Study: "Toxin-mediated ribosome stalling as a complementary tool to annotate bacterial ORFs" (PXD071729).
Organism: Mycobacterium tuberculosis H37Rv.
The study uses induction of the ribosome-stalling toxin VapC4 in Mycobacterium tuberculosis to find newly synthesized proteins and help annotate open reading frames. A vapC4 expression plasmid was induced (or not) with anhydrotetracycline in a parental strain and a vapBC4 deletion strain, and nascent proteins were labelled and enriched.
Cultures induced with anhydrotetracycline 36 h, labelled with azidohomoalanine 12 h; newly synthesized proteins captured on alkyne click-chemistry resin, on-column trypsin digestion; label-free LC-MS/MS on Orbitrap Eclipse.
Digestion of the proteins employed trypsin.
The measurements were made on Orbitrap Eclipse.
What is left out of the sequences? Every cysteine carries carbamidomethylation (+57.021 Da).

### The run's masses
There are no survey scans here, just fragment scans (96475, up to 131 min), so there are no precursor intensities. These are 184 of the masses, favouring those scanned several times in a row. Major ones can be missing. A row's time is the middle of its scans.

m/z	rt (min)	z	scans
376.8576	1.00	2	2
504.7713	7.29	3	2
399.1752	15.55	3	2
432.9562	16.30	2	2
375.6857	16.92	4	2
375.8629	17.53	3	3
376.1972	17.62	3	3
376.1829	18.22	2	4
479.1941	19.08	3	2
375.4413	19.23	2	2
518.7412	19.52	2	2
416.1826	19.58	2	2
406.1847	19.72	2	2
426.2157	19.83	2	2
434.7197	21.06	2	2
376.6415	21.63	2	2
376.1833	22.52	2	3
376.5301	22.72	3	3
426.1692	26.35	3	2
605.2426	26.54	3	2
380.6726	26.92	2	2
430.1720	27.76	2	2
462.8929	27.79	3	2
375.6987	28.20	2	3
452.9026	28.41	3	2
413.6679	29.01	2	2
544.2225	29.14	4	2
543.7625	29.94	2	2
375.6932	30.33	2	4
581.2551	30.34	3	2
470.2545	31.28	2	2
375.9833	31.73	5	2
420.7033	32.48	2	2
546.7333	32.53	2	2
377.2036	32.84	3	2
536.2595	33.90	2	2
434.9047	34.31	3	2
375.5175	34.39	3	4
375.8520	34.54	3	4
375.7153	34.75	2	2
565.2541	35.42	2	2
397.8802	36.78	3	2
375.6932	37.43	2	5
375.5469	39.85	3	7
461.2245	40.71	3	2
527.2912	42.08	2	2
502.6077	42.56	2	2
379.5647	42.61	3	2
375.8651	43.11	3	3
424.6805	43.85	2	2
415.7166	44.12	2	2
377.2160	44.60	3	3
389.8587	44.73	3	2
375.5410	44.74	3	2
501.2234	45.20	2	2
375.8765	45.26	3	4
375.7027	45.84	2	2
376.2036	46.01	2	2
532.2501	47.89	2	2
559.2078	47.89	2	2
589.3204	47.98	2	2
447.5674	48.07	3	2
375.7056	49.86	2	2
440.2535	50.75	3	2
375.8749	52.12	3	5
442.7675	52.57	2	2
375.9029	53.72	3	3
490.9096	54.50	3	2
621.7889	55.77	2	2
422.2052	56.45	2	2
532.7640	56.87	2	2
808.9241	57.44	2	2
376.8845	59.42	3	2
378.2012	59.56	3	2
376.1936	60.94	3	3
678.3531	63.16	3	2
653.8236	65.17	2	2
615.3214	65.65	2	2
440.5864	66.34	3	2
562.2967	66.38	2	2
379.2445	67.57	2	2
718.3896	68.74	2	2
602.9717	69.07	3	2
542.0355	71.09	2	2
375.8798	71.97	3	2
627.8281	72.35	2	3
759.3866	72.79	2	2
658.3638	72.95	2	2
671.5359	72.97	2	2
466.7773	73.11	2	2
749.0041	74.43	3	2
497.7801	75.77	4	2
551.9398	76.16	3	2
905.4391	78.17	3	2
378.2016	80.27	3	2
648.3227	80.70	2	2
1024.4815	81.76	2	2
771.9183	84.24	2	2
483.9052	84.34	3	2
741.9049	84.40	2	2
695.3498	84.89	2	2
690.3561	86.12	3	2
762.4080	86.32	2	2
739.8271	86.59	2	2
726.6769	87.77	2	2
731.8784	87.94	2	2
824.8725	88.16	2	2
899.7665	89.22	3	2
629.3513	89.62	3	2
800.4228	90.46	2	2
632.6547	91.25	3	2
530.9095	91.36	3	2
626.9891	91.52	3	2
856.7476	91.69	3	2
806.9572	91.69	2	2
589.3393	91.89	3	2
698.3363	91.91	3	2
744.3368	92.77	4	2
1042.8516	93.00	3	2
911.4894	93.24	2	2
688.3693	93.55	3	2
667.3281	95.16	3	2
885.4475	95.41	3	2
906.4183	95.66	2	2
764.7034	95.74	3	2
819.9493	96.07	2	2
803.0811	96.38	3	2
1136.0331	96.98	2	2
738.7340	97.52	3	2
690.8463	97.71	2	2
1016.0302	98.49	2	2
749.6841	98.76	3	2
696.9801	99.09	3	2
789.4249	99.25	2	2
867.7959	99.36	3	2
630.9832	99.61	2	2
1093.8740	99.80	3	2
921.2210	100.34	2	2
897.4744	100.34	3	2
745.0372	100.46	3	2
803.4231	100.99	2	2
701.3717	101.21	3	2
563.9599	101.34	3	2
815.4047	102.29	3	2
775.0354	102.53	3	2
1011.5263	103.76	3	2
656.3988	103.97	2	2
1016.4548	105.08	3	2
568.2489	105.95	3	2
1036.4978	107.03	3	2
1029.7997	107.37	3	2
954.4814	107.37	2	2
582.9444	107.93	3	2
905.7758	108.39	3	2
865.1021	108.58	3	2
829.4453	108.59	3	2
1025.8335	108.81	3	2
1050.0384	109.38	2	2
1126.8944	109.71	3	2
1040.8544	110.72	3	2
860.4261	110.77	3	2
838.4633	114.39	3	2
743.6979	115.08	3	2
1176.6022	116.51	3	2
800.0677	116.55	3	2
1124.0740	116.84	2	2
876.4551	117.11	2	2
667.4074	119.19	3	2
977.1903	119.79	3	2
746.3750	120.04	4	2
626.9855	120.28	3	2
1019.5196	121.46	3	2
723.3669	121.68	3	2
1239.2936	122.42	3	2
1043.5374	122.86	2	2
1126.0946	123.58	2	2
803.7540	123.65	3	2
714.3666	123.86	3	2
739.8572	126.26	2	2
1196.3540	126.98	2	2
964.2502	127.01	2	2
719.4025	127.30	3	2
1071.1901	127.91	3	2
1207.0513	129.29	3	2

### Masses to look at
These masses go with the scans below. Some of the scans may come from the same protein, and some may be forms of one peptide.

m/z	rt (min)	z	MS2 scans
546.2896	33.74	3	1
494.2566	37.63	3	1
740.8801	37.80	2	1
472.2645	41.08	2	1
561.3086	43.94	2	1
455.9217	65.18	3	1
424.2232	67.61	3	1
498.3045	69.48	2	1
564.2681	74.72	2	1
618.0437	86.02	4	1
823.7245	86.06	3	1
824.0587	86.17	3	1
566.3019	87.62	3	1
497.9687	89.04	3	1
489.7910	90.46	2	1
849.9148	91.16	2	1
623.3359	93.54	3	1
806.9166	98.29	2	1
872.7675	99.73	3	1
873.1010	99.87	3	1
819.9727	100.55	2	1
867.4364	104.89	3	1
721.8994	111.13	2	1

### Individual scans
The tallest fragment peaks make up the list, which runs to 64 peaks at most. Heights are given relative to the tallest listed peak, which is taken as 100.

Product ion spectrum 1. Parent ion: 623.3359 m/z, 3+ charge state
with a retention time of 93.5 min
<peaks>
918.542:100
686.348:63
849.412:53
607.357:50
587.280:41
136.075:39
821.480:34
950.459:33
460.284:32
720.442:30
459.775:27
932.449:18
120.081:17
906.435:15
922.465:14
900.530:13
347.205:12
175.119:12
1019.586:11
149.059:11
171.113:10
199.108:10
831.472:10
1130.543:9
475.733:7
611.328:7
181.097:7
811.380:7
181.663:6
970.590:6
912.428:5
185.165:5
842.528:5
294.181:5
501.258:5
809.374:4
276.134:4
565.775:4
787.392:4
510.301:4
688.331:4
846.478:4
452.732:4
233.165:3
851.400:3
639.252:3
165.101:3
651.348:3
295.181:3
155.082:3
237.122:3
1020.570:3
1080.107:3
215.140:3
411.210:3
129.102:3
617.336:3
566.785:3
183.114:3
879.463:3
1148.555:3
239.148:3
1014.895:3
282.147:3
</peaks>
ID: VRESDVYTPTLFLTAR (almost certain, 99%)
Source protein: Transcriptional regulatory protein TrcR (trcR, L7N689)
Identified fragments: 918.542 y8; 686.348 b6; 849.412 b7; 607.357 y5; 587.280 b5; 136.075 imm. Y; 950.459 b8; 460.284 y4; 720.442 y6; 459.775 y8²⁺; 932.449 b8-H2O; 120.081 b2-NH3²⁺; 922.465 a8; 900.530 y8-H2O; 347.205 y3; 175.119 y1; 1019.586 y9; 171.113 internal-TP-CO; 199.108 internal-TP; 1130.543 b10-H2O; 475.733 b8²⁺; 181.097 internal-TP-H2O; 565.775 b10-H2O²⁺; 510.301 y9²⁺; 165.101 y3-H2O²⁺; 295.181 y5-H2O²⁺; 215.140 internal-TL; 617.336 precursor-H2O³⁺; 1148.555 b10; 239.148 b2-NH3

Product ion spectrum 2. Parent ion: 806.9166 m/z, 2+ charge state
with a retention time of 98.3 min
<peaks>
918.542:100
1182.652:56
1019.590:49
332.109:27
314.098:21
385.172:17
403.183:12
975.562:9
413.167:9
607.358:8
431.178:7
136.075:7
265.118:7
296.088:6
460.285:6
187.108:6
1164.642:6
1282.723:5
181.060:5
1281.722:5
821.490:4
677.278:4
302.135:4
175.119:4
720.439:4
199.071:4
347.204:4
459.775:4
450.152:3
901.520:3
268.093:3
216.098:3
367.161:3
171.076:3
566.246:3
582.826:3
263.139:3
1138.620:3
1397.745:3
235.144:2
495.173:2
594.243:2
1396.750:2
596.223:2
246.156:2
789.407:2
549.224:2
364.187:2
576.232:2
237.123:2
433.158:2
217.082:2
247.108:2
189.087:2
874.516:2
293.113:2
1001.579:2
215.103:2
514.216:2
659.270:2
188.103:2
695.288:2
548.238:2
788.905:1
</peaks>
Relative to scan 1, this peptide measures about 255.17 Da lighter. Recurring here: that scan's y1, y3, y4, y5, y6, y8, y8²⁺ and y9. Shifted by that mass: scan 1's b5 to 332.109 (b3 here), b6 to 431.178 (b4 here), b7 to 594.243 (b5 here), b8 to 695.288 (b6 here).
ID: ESDVYTPTLFLTAR (almost certain, 99%)
Source protein: Transcriptional regulatory protein TrcR (trcR, L7N689)
Identified fragments: 918.542 y8; 1182.652 y10; 1019.590 y9; 332.109 b3; 314.098 b3-H2O; 403.183 a4; 413.167 b4-H2O; 607.358 y5; 431.178 b4; 136.075 imm. Y; 265.118 internal-YT; 460.285 y4; 187.108 internal-DV-CO; 1164.642 y10-H2O; 1282.723 y11 13C; 1281.722 y11; 821.490 y7; 677.278 b6-H2O; 302.135 internal-SDV; 175.119 y1; 720.439 y6; 199.071 b2-H2O; 347.204 y3; 459.775 y8²⁺; 901.520 y8-NH3; 566.246 a5; 582.826 y10-H2O²⁺; 263.139 internal-VY; 1397.745 y12 13C; 235.144 internal-VY-CO; 594.243 b5; 1396.750 y12; 246.156 y2; 364.187 internal-VYT; 576.232 b5-H2O; 237.123 internal-YT-CO; 217.082 b2; 247.108 internal-YT-H2O; 189.087 a2; 1001.579 y9-H2O; 215.103 internal-DV; 695.288 b6

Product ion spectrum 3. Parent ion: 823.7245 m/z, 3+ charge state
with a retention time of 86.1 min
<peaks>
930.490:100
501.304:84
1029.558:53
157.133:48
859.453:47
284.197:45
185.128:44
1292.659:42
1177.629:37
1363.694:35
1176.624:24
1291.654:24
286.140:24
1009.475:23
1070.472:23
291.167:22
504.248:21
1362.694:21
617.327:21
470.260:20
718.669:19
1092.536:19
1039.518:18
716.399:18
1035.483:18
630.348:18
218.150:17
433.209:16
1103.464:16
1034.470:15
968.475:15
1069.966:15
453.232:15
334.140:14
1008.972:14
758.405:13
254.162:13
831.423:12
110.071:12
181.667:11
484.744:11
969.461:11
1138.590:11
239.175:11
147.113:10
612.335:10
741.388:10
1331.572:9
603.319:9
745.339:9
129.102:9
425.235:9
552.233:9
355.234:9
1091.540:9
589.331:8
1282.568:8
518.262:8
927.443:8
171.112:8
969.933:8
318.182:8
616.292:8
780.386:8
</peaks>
ID: MALHYEGWDVEVAHDGQEAIAK (almost certain, 99%)
Source protein: Transcriptional regulatory protein TrcR (trcR, L7N689)
Identified fragments: 1009.475 y18²⁺ 13C; 1070.472 b19²⁺ 13C; 718.669 y19³⁺; 1039.518 y10; 716.399 y7; 218.150 y2; 1103.464 b9; 968.475 y9; 1069.966 b19²⁺; 453.232 b4; 1008.972 y18²⁺; 831.423 y8; 110.071 imm. H; 484.744 y9²⁺; 1138.590 y11; 147.113 y1; 1331.572 b11; 745.339 b6; 129.102 y1-H2O; 425.235 a4; 552.233 b9²⁺; 927.443 y17²⁺; 969.933 b17²⁺; 616.292 b5
Probably mixed in: AIVADFVATQEPIGSK, charge 2, m/z 823.45; its peaks: 185.128 b2; 284.197 b3; 291.167 y3; 355.234 b4; 470.260 b5; 501.304 y5; 617.327 b6; 630.348 y6; 758.405 y7; 859.453 y8; 930.490 y9; 1029.558 y10; 1176.624 y11; 1291.654 y12; 1362.694 y13

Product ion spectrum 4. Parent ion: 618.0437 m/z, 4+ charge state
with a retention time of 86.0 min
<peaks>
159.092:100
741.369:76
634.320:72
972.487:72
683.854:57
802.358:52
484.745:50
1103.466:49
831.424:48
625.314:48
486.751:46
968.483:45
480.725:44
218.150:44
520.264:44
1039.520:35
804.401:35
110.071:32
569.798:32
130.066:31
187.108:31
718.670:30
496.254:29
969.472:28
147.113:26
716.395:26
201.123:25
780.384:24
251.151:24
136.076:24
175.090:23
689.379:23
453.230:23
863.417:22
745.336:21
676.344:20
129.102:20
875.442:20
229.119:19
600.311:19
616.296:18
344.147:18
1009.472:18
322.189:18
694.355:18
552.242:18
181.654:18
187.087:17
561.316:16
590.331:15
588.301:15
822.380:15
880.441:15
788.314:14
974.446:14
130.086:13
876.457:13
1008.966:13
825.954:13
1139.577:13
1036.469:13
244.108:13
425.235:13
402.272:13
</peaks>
The same neutral mass as scan 3, at another charge and at about the same time. Shared peaks include scan 3's y2, y7, y8, y9, y9²⁺, y10, y18²⁺ and y19³⁺.
ID: MALHYEGWDVEVAHDGQEAIAK (almost certain, 99%)
Source protein: Transcriptional regulatory protein TrcR (trcR, L7N689)
Identified fragments: 159.092 imm. W; 741.369 y14²⁺; 634.320 y12²⁺; 683.854 y13²⁺; 802.358 b7; 484.745 y9²⁺; 1103.466 b9; 831.424 y8; 625.314 y12-H2O²⁺; 968.483 y9; 218.150 y2; 520.264 y10²⁺; 1039.520 y10; 110.071 imm. H; 569.798 y11²⁺; 718.670 y19³⁺; 147.113 y1; 716.395 y7; 201.123 y2-NH3; 251.151 internal-LH; 136.076 imm. Y; 175.090 a2; 453.230 b4; 745.336 b6; 129.102 y1-H2O; 229.119 internal-VE; 616.296 b5; 344.147 internal-DVE; 1009.472 y18²⁺ 13C; 322.189 internal-ALH; 552.242 b9²⁺; 588.301 a5; 130.086 y1-NH3; 1008.966 y18²⁺; 244.108 internal-GW; 425.235 a4; 402.272 y4

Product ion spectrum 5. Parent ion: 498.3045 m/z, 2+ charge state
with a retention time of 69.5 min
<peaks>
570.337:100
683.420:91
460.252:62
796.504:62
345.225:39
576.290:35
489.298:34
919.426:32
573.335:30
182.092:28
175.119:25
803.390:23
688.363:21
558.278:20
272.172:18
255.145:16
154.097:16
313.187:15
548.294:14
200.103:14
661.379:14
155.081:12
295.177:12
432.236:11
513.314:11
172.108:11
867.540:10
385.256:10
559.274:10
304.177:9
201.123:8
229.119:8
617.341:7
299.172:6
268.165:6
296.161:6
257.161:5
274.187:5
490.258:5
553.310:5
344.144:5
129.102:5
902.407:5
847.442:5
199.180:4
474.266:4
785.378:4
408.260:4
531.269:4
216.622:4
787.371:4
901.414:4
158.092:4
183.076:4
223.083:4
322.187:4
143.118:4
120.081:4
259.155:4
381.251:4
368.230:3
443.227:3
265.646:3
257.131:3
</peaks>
ID: QAILGQLPR (almost certain, 99%)
Source protein: Transcriptional regulatory protein TrcR (trcR, L7N689)
Identified fragments: 570.337 y5; 683.420 y6; 796.504 y7; 489.298 precursor-H2O²⁺; 182.092 b2-H2O; 175.119 y1; 272.172 y2; 255.145 y2-NH3; 313.187 b3; 200.103 b2; 295.177 b3-H2O; 513.314 y4; 172.108 a2; 867.540 y8; 385.256 y3; 299.172 internal-LGQ; 296.161 b3-NH3; 257.161 y4²⁺; 553.310 y5-NH3; 408.260 b4-H2O; 158.092 y1-NH3; 183.076 b2-NH3; 368.230 y3-NH3
Probably mixed in: RFQGSLDDLDAVR, charge 3, m/z 497.92; its peaks: 274.187 y2; 304.177 b2; 345.225 y3; 432.236 b3; 460.252 y4; 573.335 y5; 576.290 b5; 688.363 y6; 803.390 y7; 919.426 b8

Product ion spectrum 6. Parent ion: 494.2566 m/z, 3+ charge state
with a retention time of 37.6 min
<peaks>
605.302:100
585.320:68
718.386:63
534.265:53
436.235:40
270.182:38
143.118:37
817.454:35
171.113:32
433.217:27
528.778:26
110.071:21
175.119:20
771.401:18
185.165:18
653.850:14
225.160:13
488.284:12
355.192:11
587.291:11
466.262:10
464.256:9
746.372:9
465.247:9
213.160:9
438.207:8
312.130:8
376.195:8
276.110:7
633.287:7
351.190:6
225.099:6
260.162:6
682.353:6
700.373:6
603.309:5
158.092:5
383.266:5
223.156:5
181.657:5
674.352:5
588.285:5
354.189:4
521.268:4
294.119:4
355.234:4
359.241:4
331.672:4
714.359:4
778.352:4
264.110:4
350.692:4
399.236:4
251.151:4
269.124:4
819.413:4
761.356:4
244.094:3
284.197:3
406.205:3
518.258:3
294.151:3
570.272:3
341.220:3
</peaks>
ID: SSHLERPADEALR (almost certain, 99%)
Source protein: Transcriptional regulatory protein TrcR (trcR, L7N689)
Identified fragments: 585.320 y10²⁺; 436.235 y11³⁺; 528.778 y9²⁺; 110.071 imm. H; 175.119 y1; 771.401 y7; 653.850 y11²⁺; 488.284 y4; 464.256 y8²⁺; 465.247 y12³⁺; 312.130 b3; 603.309 y5; 158.092 y1-NH3; 674.352 y6; 588.285 b11-H2O²⁺; 294.119 b3-H2O; 359.241 y3; 399.236 internal-LER
Probably mixed in: AVVIATGGSGR, charge 2, m/z 494.28; its peaks: 171.113 b2; 270.182 b3; 376.195 y4; 383.266 b4; 433.217 y5; 534.265 y6; 605.302 y7; 718.386 y8; 817.454 y9

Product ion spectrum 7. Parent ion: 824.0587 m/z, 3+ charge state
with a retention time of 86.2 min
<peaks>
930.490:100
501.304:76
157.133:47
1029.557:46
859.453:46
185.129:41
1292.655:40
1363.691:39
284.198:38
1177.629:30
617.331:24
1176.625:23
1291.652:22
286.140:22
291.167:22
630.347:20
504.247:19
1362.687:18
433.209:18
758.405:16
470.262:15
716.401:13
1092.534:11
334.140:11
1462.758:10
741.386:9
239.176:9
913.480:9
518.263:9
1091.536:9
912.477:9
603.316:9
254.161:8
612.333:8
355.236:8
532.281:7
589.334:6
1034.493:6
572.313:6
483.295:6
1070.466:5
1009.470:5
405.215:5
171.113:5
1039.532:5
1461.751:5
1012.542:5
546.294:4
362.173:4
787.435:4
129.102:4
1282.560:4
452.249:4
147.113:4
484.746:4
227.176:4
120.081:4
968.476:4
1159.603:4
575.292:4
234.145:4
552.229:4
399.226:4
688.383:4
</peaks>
ID: MALHYEGWDVEVAHDGQEAIAK as its M+1 isotope (less likely, 35%) or something unlisted (more likely than not, 65%)
Source protein: Transcriptional regulatory protein TrcR (trcR, L7N689), if the peptide is right
Identified fragments: 716.401 y7; 1039.532 y10; 129.102 y1-H2O; 147.113 y1; 484.746 y9²⁺; 968.476 y9; 552.229 b9²⁺

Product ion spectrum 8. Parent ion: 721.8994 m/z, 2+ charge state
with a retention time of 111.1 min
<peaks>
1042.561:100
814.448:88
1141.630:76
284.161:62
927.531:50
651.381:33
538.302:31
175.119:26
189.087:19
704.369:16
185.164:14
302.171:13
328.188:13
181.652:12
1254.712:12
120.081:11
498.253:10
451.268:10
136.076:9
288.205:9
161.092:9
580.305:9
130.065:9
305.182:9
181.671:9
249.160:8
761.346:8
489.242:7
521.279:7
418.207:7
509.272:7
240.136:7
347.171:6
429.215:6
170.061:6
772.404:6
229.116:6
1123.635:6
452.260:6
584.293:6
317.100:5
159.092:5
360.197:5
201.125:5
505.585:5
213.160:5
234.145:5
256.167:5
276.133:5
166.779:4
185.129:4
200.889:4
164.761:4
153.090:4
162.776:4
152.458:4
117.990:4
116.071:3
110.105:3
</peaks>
ID: TSIVDLYISYLR (almost certain, 99%)
Source protein: Transcriptional regulatory protein TrcR (trcR, L7N689)
Identified fragments: 1042.561 y8; 814.448 y6; 1141.630 y9; 284.161 b3-H2O; 927.531 y7; 651.381 y5; 538.302 y4; 175.119 y1; 189.087 b2; 185.164 internal-IV-CO; 302.171 b3; 328.188 internal-IVD; 1254.712 y10; 498.253 b5-H2O; 451.268 y3; 136.076 imm. Y; 288.205 y2; 161.092 a2; 521.279 y4-NH3; 201.125 internal-SI; 213.160 internal-IV

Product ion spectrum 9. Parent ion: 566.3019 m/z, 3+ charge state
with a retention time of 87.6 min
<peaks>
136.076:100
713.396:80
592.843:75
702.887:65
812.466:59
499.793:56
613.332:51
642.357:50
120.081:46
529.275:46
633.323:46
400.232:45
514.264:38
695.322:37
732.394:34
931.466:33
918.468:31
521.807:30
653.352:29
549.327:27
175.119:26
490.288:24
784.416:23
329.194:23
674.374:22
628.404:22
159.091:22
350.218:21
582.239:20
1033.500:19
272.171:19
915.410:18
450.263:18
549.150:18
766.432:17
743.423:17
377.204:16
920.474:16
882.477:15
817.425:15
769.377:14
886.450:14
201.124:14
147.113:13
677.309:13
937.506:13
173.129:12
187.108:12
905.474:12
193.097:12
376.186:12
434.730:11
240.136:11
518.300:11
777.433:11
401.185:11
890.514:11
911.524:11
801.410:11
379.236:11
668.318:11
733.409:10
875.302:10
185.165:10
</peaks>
ID: IRDEVFGNLYLTEK (almost certain, 99%)
Source protein: Oxygen sensor histidine kinase response regulator DosT (dosT, P9WGK1)
Identified fragments: 136.076 imm. Y; 613.332 b5; 120.081 imm. F; 514.264 b4; 931.466 b8; 653.352 y5; 490.288 y4; 766.432 y6; 377.204 y3; 920.474 y8-NH3; 817.425 b7; 147.113 y1; 937.506 y8; 376.186 internal-EVF
Probably mixed in: LSTDPATTVVALEAGPR, charge 3, m/z 566.64; its peaks: 175.119 y1; 201.124 b2; 272.171 y2; 329.194 y3; 400.232 y4; 529.275 y5; 642.357 y6; 713.396 y7; 812.466 y8; 886.450 b9

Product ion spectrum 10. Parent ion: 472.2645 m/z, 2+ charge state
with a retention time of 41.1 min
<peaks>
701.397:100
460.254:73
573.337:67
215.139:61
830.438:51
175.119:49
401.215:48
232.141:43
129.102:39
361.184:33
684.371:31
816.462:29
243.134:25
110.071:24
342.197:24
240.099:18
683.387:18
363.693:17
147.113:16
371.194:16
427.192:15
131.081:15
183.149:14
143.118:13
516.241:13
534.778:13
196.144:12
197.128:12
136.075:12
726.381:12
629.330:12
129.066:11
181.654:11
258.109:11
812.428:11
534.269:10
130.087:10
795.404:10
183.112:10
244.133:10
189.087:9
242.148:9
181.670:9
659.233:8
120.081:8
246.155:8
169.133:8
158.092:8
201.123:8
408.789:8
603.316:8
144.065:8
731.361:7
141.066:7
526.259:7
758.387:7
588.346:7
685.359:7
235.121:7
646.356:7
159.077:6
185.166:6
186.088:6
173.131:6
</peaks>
ID: IEQIVEGR (almost certain, 99%)
Source protein: Oxygen sensor histidine kinase response regulator DosT (dosT, P9WGK1)
Identified fragments: 701.397 y6; 460.254 y4; 573.337 y5; 215.139 a2; 830.438 y7; 175.119 y1; 232.141 y2; 361.184 y3; 684.371 y6-NH3; 243.134 b2; 342.197 y6-H2O²⁺; 240.099 internal-EQ-H2O; 683.387 y6-H2O; 371.194 b3; 258.109 internal-EQ; 812.428 y7-H2O; 242.148 internal-QI; 158.092 y1-NH3

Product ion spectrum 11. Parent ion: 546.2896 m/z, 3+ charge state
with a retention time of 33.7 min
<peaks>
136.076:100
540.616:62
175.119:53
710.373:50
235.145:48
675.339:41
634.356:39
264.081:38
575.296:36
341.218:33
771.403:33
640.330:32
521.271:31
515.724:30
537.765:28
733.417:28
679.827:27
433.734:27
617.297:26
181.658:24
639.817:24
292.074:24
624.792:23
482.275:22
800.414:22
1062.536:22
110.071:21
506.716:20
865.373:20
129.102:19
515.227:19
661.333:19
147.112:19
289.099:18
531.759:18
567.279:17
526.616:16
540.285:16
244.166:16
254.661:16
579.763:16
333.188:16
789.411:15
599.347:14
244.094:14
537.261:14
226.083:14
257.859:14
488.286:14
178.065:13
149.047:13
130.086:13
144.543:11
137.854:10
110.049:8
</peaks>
Compared with scan 6, this peptide measures about 156.10 Da heavier. Shared peaks include that scan's y1, y4 and y7.
ID: RSSHLERPADEALR (more likely than not, 75%) or something unlisted (less likely, 25%)
Source protein: Transcriptional regulatory protein TrcR (trcR, L7N689), if the peptide is right
Identified fragments: 540.616 precursor-NH3³⁺; 175.119 y1; 675.339 b12²⁺; 575.296 b10²⁺; 771.403 y7; 433.734 b7²⁺; 639.817 b11²⁺; 110.071 imm. H; 540.285 precursor-H2O³⁺; 488.286 y4

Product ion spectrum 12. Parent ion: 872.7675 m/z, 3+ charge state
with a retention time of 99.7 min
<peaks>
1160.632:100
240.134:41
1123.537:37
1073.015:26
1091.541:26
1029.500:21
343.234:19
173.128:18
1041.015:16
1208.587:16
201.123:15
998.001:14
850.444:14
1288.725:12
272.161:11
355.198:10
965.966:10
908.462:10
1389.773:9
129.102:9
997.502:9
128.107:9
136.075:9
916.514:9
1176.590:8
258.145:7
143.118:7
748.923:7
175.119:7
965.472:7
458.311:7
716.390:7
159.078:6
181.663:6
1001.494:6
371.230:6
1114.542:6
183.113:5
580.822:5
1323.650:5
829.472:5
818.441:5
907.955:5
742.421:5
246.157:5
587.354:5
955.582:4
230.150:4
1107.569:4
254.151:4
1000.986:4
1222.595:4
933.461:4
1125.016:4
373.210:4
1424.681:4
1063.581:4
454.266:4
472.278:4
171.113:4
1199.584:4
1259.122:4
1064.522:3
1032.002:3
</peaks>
ID: VTGLTSGADDYM[Oxidation]TKPFSLEELVAR (almost certain, 99%)
Source protein: Transcriptional regulatory protein TrcR (trcR, L7N689)
Identified fragments: 1160.632 y10; 240.134 b3-H2O; 1123.537 y20²⁺; 1073.015 y19²⁺; 1091.541 y20-CH4SO²⁺; 1029.500 y18²⁺; 343.234 a4; 173.128 a2; 1041.015 y19-CH4SO²⁺; 1208.587 y22²⁺; 201.123 b2; 998.001 y18-CH4SO²⁺ 13C; 850.444 y14²⁺; 1288.725 y11; 272.161 internal-TGL; 965.966 y16²⁺ 13C; 908.462 y15²⁺ 13C; 1389.773 y12; 997.502 y18-CH4SO²⁺; 136.075 imm. Y; 916.514 y8; 1176.590 y22-CH4SO²⁺; 258.145 b3; 143.118 internal-GL-CO; 175.119 y1; 965.472 y16²⁺; 458.311 y4; 716.390 y6; 159.078 internal-TG; 1001.494 y17²⁺ 13C; 371.230 b4; 1114.542 y20-H2O²⁺; 183.113 b2-H2O; 580.822 y10²⁺; 829.472 y7; 818.441 y14-CH4SO²⁺; 907.955 y15²⁺; 246.157 y2; 587.354 y5; 230.150 a3; 254.151 internal-TGL-H2O; 1000.986 y17²⁺; 373.210 internal-TGLT; 1063.581 y9; 454.266 b5-H2O; 472.278 b5; 171.113 internal-GL; 1199.584 y22-H2O²⁺; 1259.122 y23²⁺

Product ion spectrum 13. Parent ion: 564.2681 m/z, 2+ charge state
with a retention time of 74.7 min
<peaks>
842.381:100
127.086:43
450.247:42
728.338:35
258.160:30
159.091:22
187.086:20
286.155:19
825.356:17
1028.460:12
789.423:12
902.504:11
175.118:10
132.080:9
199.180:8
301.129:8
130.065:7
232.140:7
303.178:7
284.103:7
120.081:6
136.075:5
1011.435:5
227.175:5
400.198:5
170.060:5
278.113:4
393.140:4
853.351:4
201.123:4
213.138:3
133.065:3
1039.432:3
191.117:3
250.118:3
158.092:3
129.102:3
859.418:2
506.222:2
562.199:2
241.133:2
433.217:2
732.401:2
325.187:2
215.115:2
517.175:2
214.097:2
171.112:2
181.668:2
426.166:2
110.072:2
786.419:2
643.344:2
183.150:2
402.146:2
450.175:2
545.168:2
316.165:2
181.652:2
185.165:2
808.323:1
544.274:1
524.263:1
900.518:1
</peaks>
ID: VWNYDFAGR (almost certain, 99%)
Source protein: Transcriptional regulatory protein TrcR (trcR, L7N689)
Identified fragments: 842.381 y7; 450.247 y4; 728.338 y6; 258.160 a2; 159.091 imm. W; 286.155 b2; 825.356 b6; 1028.460 y8; 175.118 y1; 301.129 internal-WN; 232.140 y2; 303.178 y3; 120.081 imm. F; 136.075 imm. Y; 1011.435 y8-NH3; 400.198 b3; 278.113 internal-NY; 393.140 internal-NYD; 250.118 internal-NY-CO; 158.092 y1-NH3; 506.222 y8-NH3²⁺; 433.217 y4-NH3; 215.115 y2-NH3; 426.166 internal-YDF

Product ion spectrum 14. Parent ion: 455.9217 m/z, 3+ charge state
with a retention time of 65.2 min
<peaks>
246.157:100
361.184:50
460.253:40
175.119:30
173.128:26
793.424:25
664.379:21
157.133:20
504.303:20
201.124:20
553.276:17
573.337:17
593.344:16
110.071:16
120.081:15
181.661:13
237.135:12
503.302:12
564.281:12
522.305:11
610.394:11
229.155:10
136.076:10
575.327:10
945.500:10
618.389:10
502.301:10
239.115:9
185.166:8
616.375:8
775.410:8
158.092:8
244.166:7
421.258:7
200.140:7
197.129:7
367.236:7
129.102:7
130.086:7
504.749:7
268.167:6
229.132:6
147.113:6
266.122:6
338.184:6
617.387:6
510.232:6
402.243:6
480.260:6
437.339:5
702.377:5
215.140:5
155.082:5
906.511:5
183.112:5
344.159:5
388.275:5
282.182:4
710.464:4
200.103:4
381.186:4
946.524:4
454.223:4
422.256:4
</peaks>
ID: AIVHTAAELVDAR (almost certain, 99%)
Source protein: Oxygen sensor histidine kinase response regulator DosT (dosT, P9WGK1)
Identified fragments: 246.157 y2; 361.184 y3; 460.253 y4; 175.119 y1; 793.424 b8; 664.379 b7; 157.133 a2; 573.337 y5; 593.344 b6; 110.071 imm. H; 237.135 internal-VH; 522.305 b5; 575.327 b6-H2O; 945.500 y9; 239.115 internal-HT; 775.410 b8-H2O; 158.092 y1-NH3; 421.258 b4; 229.132 y2-NH3; 338.184 internal-VHT; 702.377 y6; 906.511 b9; 344.159 y3-NH3

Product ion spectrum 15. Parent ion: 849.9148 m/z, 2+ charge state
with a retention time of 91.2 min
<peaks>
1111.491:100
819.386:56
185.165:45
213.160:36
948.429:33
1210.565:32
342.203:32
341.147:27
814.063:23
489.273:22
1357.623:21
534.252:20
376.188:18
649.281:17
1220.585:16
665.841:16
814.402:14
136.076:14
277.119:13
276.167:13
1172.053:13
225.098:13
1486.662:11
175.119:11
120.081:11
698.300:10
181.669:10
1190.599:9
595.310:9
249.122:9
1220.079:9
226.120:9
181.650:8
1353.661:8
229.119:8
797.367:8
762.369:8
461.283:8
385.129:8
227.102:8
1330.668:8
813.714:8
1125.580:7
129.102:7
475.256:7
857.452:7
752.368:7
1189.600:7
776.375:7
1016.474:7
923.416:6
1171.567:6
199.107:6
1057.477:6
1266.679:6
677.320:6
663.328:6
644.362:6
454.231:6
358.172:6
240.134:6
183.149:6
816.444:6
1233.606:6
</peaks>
ID: LVEFVYEGIDEETR (almost certain, 99%)
Source protein: Oxygen sensor histidine kinase response regulator DosT (dosT, P9WGK1)
Identified fragments: 1111.491 y9; 819.386 y7; 185.165 a2; 213.160 b2; 948.429 y8; 1210.565 y10; 342.203 b3; 489.273 b4; 1357.623 y11; 534.252 y4; 376.188 internal-VEF; 649.281 y5; 136.076 imm. Y; 277.119 internal-EF; 276.167 y2; 1486.662 y12; 175.119 y1; 120.081 imm. F; 249.122 internal-EF-CO; 229.119 internal-VE; 762.369 y6; 475.256 internal-VEFV

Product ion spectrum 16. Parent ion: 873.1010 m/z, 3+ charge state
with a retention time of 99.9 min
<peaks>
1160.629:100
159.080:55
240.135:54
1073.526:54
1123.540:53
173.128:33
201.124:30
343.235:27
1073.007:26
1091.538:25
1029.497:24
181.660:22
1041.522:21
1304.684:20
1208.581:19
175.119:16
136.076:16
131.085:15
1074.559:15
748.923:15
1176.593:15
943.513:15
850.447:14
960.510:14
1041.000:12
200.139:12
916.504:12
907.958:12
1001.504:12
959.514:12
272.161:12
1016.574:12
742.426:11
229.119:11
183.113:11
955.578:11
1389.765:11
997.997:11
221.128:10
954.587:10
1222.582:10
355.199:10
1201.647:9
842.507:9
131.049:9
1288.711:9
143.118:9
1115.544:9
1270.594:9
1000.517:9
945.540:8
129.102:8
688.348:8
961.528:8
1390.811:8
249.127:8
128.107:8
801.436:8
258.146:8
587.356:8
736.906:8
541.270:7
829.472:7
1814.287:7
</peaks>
ID: VTGLTSGADDYM[Oxidation]TKPFSLEELVAR as its M+1 isotope (almost certain, 99%)
Source protein: Transcriptional regulatory protein TrcR (trcR, L7N689)
Identified fragments: 1160.629 y10; 240.135 b3-H2O; 1123.540 y20²⁺; 173.128 a2; 201.124 b2; 1073.007 y19²⁺; 1091.538 y20-CH4SO²⁺; 1029.497 y18²⁺; 1208.581 y22²⁺; 175.119 y1; 136.076 imm. Y; 1176.593 y22-CH4SO²⁺; 850.447 y14²⁺; 916.504 y8; 907.958 y15²⁺; 272.161 internal-TGL; 183.113 b2-H2O; 1389.765 y12; 1288.711 y11; 258.146 b3; 587.356 y5; 829.472 y7

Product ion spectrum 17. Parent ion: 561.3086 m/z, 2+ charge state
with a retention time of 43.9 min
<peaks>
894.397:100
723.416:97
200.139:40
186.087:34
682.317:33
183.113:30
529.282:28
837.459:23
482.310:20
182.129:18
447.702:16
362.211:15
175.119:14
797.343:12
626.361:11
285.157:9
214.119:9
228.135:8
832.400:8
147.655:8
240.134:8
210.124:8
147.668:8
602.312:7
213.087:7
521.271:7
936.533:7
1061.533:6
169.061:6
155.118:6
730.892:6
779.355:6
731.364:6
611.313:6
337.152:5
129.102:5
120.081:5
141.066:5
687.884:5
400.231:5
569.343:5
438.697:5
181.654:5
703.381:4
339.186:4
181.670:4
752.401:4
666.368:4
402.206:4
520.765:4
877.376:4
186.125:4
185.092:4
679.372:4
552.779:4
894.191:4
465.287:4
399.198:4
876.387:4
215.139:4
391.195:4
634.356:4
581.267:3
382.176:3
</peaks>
ID: ANVNPGSPPLR (almost certain, 99%)
Source protein: Oxygen sensor histidine kinase response regulator DosT (dosT, P9WGK1)
Identified fragments: 723.416 y7; 186.087 b2; 837.459 y8; 482.310 y4; 362.211 y7²⁺; 175.119 y1; 626.361 y6; 285.157 b3; 936.533 y9; 169.061 b2-NH3; 569.343 y5; 465.287 y4-NH3; 399.198 b4; 382.176 b4-NH3

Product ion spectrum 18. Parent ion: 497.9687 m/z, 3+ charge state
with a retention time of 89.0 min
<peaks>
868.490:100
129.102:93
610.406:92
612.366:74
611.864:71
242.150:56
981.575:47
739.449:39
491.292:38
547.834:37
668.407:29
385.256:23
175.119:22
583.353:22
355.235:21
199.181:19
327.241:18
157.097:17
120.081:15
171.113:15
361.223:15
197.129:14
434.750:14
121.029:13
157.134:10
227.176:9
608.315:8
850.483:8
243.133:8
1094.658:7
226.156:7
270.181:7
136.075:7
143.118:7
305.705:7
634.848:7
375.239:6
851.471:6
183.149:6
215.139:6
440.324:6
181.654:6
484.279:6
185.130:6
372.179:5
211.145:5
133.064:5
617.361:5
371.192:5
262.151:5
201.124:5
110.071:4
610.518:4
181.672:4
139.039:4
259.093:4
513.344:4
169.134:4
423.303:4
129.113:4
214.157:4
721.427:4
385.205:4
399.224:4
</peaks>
ID: GVLGALIEEPKPIR (almost certain, 99%)
Source protein: Oxygen sensor histidine kinase response regulator DosT (dosT, P9WGK1)
Identified fragments: 868.490 y7; 129.102 a2; 610.406 y5; 612.366 y11²⁺ 13C; 611.864 y11²⁺; 242.150 internal-LGA; 981.575 y8; 739.449 y6; 491.292 y8²⁺; 547.834 y9²⁺; 668.407 y12²⁺; 385.256 y3; 175.119 y1; 583.353 y10²⁺; 355.235 internal-LGAL; 199.181 internal-LI-CO; 157.097 b2; 171.113 internal-LG; 361.223 y6-H2O²⁺; 434.750 y7²⁺; 157.134 internal-AL-CO; 227.176 internal-LI; 850.483 y7-H2O; 243.133 internal-IE; 1094.658 y9; 226.156 internal-PK; 270.181 b3; 143.118 internal-LG-CO; 305.705 y5²⁺; 851.471 y7-NH3; 183.149 internal-PI-CO; 215.139 internal-IE-CO; 185.130 internal-AL; 372.179 internal-IEE; 211.145 internal-PI; 259.093 internal-EE; 129.113 imm. R

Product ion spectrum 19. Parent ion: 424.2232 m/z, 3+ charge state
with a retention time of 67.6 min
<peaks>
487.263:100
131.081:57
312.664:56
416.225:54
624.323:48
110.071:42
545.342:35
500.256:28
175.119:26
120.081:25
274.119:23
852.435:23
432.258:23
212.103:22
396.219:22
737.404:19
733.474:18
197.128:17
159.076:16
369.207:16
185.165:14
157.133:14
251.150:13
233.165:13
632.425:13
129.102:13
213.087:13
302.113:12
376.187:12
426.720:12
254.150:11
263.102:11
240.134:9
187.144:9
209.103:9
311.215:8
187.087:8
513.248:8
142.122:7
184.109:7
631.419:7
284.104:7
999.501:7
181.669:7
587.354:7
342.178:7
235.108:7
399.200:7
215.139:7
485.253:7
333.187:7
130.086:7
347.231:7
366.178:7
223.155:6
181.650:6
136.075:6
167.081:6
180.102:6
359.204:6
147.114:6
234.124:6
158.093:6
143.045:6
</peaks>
ID: SAIFDLHAGPSR (almost certain, 99%)
Source protein: Oxygen sensor histidine kinase response regulator DosT (dosT, P9WGK1)
Identified fragments: 487.263 y5; 131.081 a2; 312.664 y6²⁺; 416.225 y4; 624.323 y6; 110.071 imm. H; 500.256 y9²⁺; 175.119 y1; 120.081 imm. F; 852.435 y8; 737.404 y7; 159.076 b2; 369.207 y7²⁺; 251.150 internal-LH; 376.187 internal-IFD; 426.720 y8²⁺; 254.150 b3-H2O; 263.102 internal-FD; 209.103 internal-HA; 513.248 internal-FDLH; 999.501 y9; 342.178 y3-NH3; 235.108 internal-FD-CO; 399.200 y4-NH3; 366.178 internal-DLH; 223.155 internal-LH-CO; 359.204 y3; 158.093 y1-NH3

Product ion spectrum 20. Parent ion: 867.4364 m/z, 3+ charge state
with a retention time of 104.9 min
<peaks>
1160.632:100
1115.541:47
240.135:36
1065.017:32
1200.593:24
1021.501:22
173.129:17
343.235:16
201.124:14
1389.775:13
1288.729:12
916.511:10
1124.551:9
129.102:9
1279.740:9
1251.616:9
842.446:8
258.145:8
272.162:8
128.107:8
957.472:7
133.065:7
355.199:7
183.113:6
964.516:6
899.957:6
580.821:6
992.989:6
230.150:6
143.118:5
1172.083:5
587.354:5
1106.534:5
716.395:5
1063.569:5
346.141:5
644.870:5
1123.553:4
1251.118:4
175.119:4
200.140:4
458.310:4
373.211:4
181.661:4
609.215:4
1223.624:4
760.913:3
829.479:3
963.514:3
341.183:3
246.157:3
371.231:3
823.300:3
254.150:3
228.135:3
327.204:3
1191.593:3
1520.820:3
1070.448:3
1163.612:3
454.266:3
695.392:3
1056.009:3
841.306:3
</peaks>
Against scan 12, this peptide measures about 15.99 Da lighter. The peaks in common include scan 12's y5, y6, y7, y8, y10, y10²⁺, y11 and y12. Shifted by that mass, divided by the ion's charge: that scan's y14²⁺ to 842.446, y15²⁺ to 899.957, y16²⁺ to 957.472, y17²⁺ to 992.989, y18²⁺ to 1021.501.
ID: VTGLTSGADDYMTKPFSLEELVAR (almost certain, 99%)
Source protein: Transcriptional regulatory protein TrcR (trcR, L7N689)
Identified fragments: 1160.632 y10; 1115.541 y20²⁺; 240.135 b3-H2O; 1065.017 y19²⁺; 1200.593 y22²⁺; 1021.501 y18²⁺; 173.129 a2; 343.235 a4; 201.124 b2; 1389.775 y12; 1288.729 y11; 916.511 y8; 1251.616 y23²⁺ 13C; 842.446 y14²⁺; 258.145 b3; 272.162 internal-TGL; 957.472 y16²⁺; 183.113 b2-H2O; 899.957 y15²⁺; 580.821 y10²⁺; 992.989 y17²⁺; 230.150 a3; 1172.083 y21²⁺; 587.354 y5; 1106.534 y20-H2O²⁺; 716.395 y6; 644.870 y11²⁺; 1251.118 y23²⁺; 175.119 y1; 458.310 y4; 373.211 internal-TGLT; 760.913 y13²⁺; 829.479 y7; 246.157 y2; 371.231 b4; 254.150 internal-TGL-H2O; 327.204 internal-TKP; 1191.593 y22-H2O²⁺; 1520.820 y13; 454.266 b5-H2O; 695.392 y12²⁺; 1056.009 y19-H2O²⁺

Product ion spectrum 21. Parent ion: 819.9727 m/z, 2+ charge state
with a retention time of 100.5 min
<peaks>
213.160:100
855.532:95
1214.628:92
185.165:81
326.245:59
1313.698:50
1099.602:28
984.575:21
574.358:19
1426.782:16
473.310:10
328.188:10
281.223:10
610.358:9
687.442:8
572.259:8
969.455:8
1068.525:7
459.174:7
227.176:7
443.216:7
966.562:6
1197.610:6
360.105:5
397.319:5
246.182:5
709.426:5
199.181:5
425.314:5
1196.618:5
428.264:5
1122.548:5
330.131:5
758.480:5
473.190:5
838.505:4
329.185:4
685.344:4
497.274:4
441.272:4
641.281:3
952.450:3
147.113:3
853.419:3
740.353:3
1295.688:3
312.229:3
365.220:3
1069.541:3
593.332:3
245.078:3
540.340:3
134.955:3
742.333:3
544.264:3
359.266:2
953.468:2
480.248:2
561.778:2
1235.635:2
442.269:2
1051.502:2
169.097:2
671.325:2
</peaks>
ID: VLLVDDEPALTNLVK (almost certain, 99%)
Source protein: Transcriptional regulatory protein TrcR (trcR, L7N689)
Identified fragments: 213.160 b2; 855.532 y8; 1214.628 y11; 185.165 a2; 326.245 b3; 1313.698 y12; 1099.602 y10; 984.575 y9; 574.358 y5; 1426.782 y13; 473.310 y4; 328.188 internal-LVD; 610.358 internal-PALTNL; 687.442 y6; 459.174 internal-VDDE; 227.176 internal-LL; 443.216 internal-LVDD; 966.562 y9-H2O; 1197.610 y11-NH3; 360.105 internal-DDE; 397.319 a4; 246.182 y2; 199.181 internal-LL-CO; 425.314 b4; 1196.618 y11-H2O; 330.131 internal-VDD; 758.480 y7; 838.505 y8-NH3; 329.185 internal-LTN; 497.274 internal-PALTN; 441.272 internal-LLVD; 147.113 y1; 1295.688 y12-H2O; 245.078 internal-DE; 540.340 b5; 359.266 y3; 442.269 internal-LTNL; 169.097 internal-PA

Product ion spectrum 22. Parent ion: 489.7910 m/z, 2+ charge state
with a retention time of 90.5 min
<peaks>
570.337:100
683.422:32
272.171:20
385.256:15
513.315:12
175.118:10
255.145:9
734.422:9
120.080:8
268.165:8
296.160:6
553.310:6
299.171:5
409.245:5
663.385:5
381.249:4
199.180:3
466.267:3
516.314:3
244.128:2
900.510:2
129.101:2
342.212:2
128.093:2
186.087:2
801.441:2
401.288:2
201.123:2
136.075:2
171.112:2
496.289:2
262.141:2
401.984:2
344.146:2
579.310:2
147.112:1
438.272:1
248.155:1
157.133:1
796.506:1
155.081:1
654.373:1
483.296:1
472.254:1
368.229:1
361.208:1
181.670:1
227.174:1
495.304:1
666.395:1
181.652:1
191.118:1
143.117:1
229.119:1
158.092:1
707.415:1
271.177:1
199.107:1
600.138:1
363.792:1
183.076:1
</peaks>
Against scan 5, this peptide measures about 17.03 Da lighter. Shared peaks include that scan's y1, y2, y3, y4, y5, y6 and y7. Moved by the same mass: scan 5's b2 to 183.076, b3 to 296.160.
ID: [Gln->pyro-Glu]-QAILGQLPR (almost certain, 99%)
Source protein: Transcriptional regulatory protein TrcR (trcR, L7N689)
Identified fragments: 570.337 y5; 683.422 y6; 272.171 y2; 385.256 y3; 513.315 y4; 175.118 y1; 255.145 y2-NH3; 268.165 a3; 296.160 b3; 553.310 y5-NH3; 299.171 internal-LGQ; 409.245 b4; 381.249 a4; 199.180 internal-IL-CO; 466.267 b5; 342.212 y6²⁺; 186.087 internal-GQ; 171.112 internal-LG; 496.289 y4-NH3; 438.272 a5; 796.506 y7; 155.081 a2; 368.229 y3-NH3; 227.174 internal-IL; 495.304 y4-H2O; 666.395 y6-NH3; 143.117 internal-LG-CO; 158.092 y1-NH3; 707.415 b7; 183.076 b2
Probably mixed in: SGVAFDILR, charge 2, m/z 489.28; its peaks: 244.128 b3; 401.288 y3; 516.314 y4; 663.385 y5; 734.422 y6

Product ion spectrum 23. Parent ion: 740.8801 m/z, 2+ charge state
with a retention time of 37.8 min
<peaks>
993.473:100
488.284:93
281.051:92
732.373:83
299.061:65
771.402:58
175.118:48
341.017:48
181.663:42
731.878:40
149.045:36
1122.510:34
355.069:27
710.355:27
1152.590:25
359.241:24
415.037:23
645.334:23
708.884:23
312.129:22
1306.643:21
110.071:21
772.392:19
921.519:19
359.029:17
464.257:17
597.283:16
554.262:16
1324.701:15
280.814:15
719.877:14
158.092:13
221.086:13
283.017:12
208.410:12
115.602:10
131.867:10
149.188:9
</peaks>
The same neutral mass as scan 6, in a different charge state and at about the same time. The peaks in common include that scan's b3, y1, y3, y4, y7 and y8²⁺.
ID: SSHLERPADEALR (almost certain, 99%)
Source protein: Transcriptional regulatory protein TrcR (trcR, L7N689)
Identified fragments: 993.473 b9; 488.284 y4; 732.373 precursor-NH3²⁺; 771.402 y7; 175.118 y1; 731.878 precursor-H2O²⁺; 1122.510 b10; 710.355 b6; 1152.590 y10-NH3; 359.241 y3; 645.334 y11-NH3²⁺; 312.129 b3; 1306.643 b12; 110.071 imm. H; 464.257 y8²⁺; 597.283 b11²⁺; 554.262 b5; 158.092 y1-NH3

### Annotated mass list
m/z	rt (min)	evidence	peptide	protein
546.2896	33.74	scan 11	RSSHLERPADEALR (uncertain)	trcR, if the peptide is right
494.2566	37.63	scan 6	SSHLERPADEALR	trcR
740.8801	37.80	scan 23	SSHLERPADEALR	trcR
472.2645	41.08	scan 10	IEQIVEGR	dosT
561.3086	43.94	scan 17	ANVNPGSPPLR	dosT
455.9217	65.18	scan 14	AIVHTAAELVDAR	dosT
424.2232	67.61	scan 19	SAIFDLHAGPSR	dosT
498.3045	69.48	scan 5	QAILGQLPR	trcR
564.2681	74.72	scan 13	VWNYDFAGR	trcR
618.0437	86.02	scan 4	MALHYEGWDVEVAHDGQEAIAK	trcR
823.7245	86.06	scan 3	MALHYEGWDVEVAHDGQEAIAK	trcR
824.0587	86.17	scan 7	MALHYEGWDVEVAHDGQEAIAK as its M+1 isotope (only a guess)	trcR, if the peptide is right
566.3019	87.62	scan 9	IRDEVFGNLYLTEK	dosT
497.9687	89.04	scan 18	GVLGALIEEPKPIR	dosT
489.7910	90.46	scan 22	[Gln->pyro-Glu]-QAILGQLPR	trcR
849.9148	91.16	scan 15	LVEFVYEGIDEETR	dosT
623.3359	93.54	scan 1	VRESDVYTPTLFLTAR	trcR
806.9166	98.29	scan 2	ESDVYTPTLFLTAR	trcR
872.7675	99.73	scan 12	VTGLTSGADDYM[Oxidation]TKPFSLEELVAR	trcR
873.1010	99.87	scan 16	VTGLTSGADDYM[Oxidation]TKPFSLEELVAR as its M+1 isotope	trcR
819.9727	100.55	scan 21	VLLVDDEPALTNLVK	trcR
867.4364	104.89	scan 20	VTGLTSGADDYMTKPFSLEELVAR	trcR
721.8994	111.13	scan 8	TSIVDLYISYLR	trcR

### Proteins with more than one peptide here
- Scans 1, 2, 3, 4, 5, 6, 8, 12, 13, 16, 20, 21, 22 and 23: 9 peptides of Transcriptional regulatory protein TrcR (trcR, L7N689). These scans cover residues 15-23, 34-70, 97-112, 119-142, 150-162 and 212-232 of its 257 residues. Scans 7 and 11 may belong here too.
- Scans 9, 10, 14, 15, 17, 18 and 19: 7 peptides of Oxygen sensor histidine kinase response regulator DosT (dosT, P9WGK1). These scans cover residues 7-17, 36-43, 68-80, 93-106, 117-130, 160-173 and 438-449 of its 573 residues.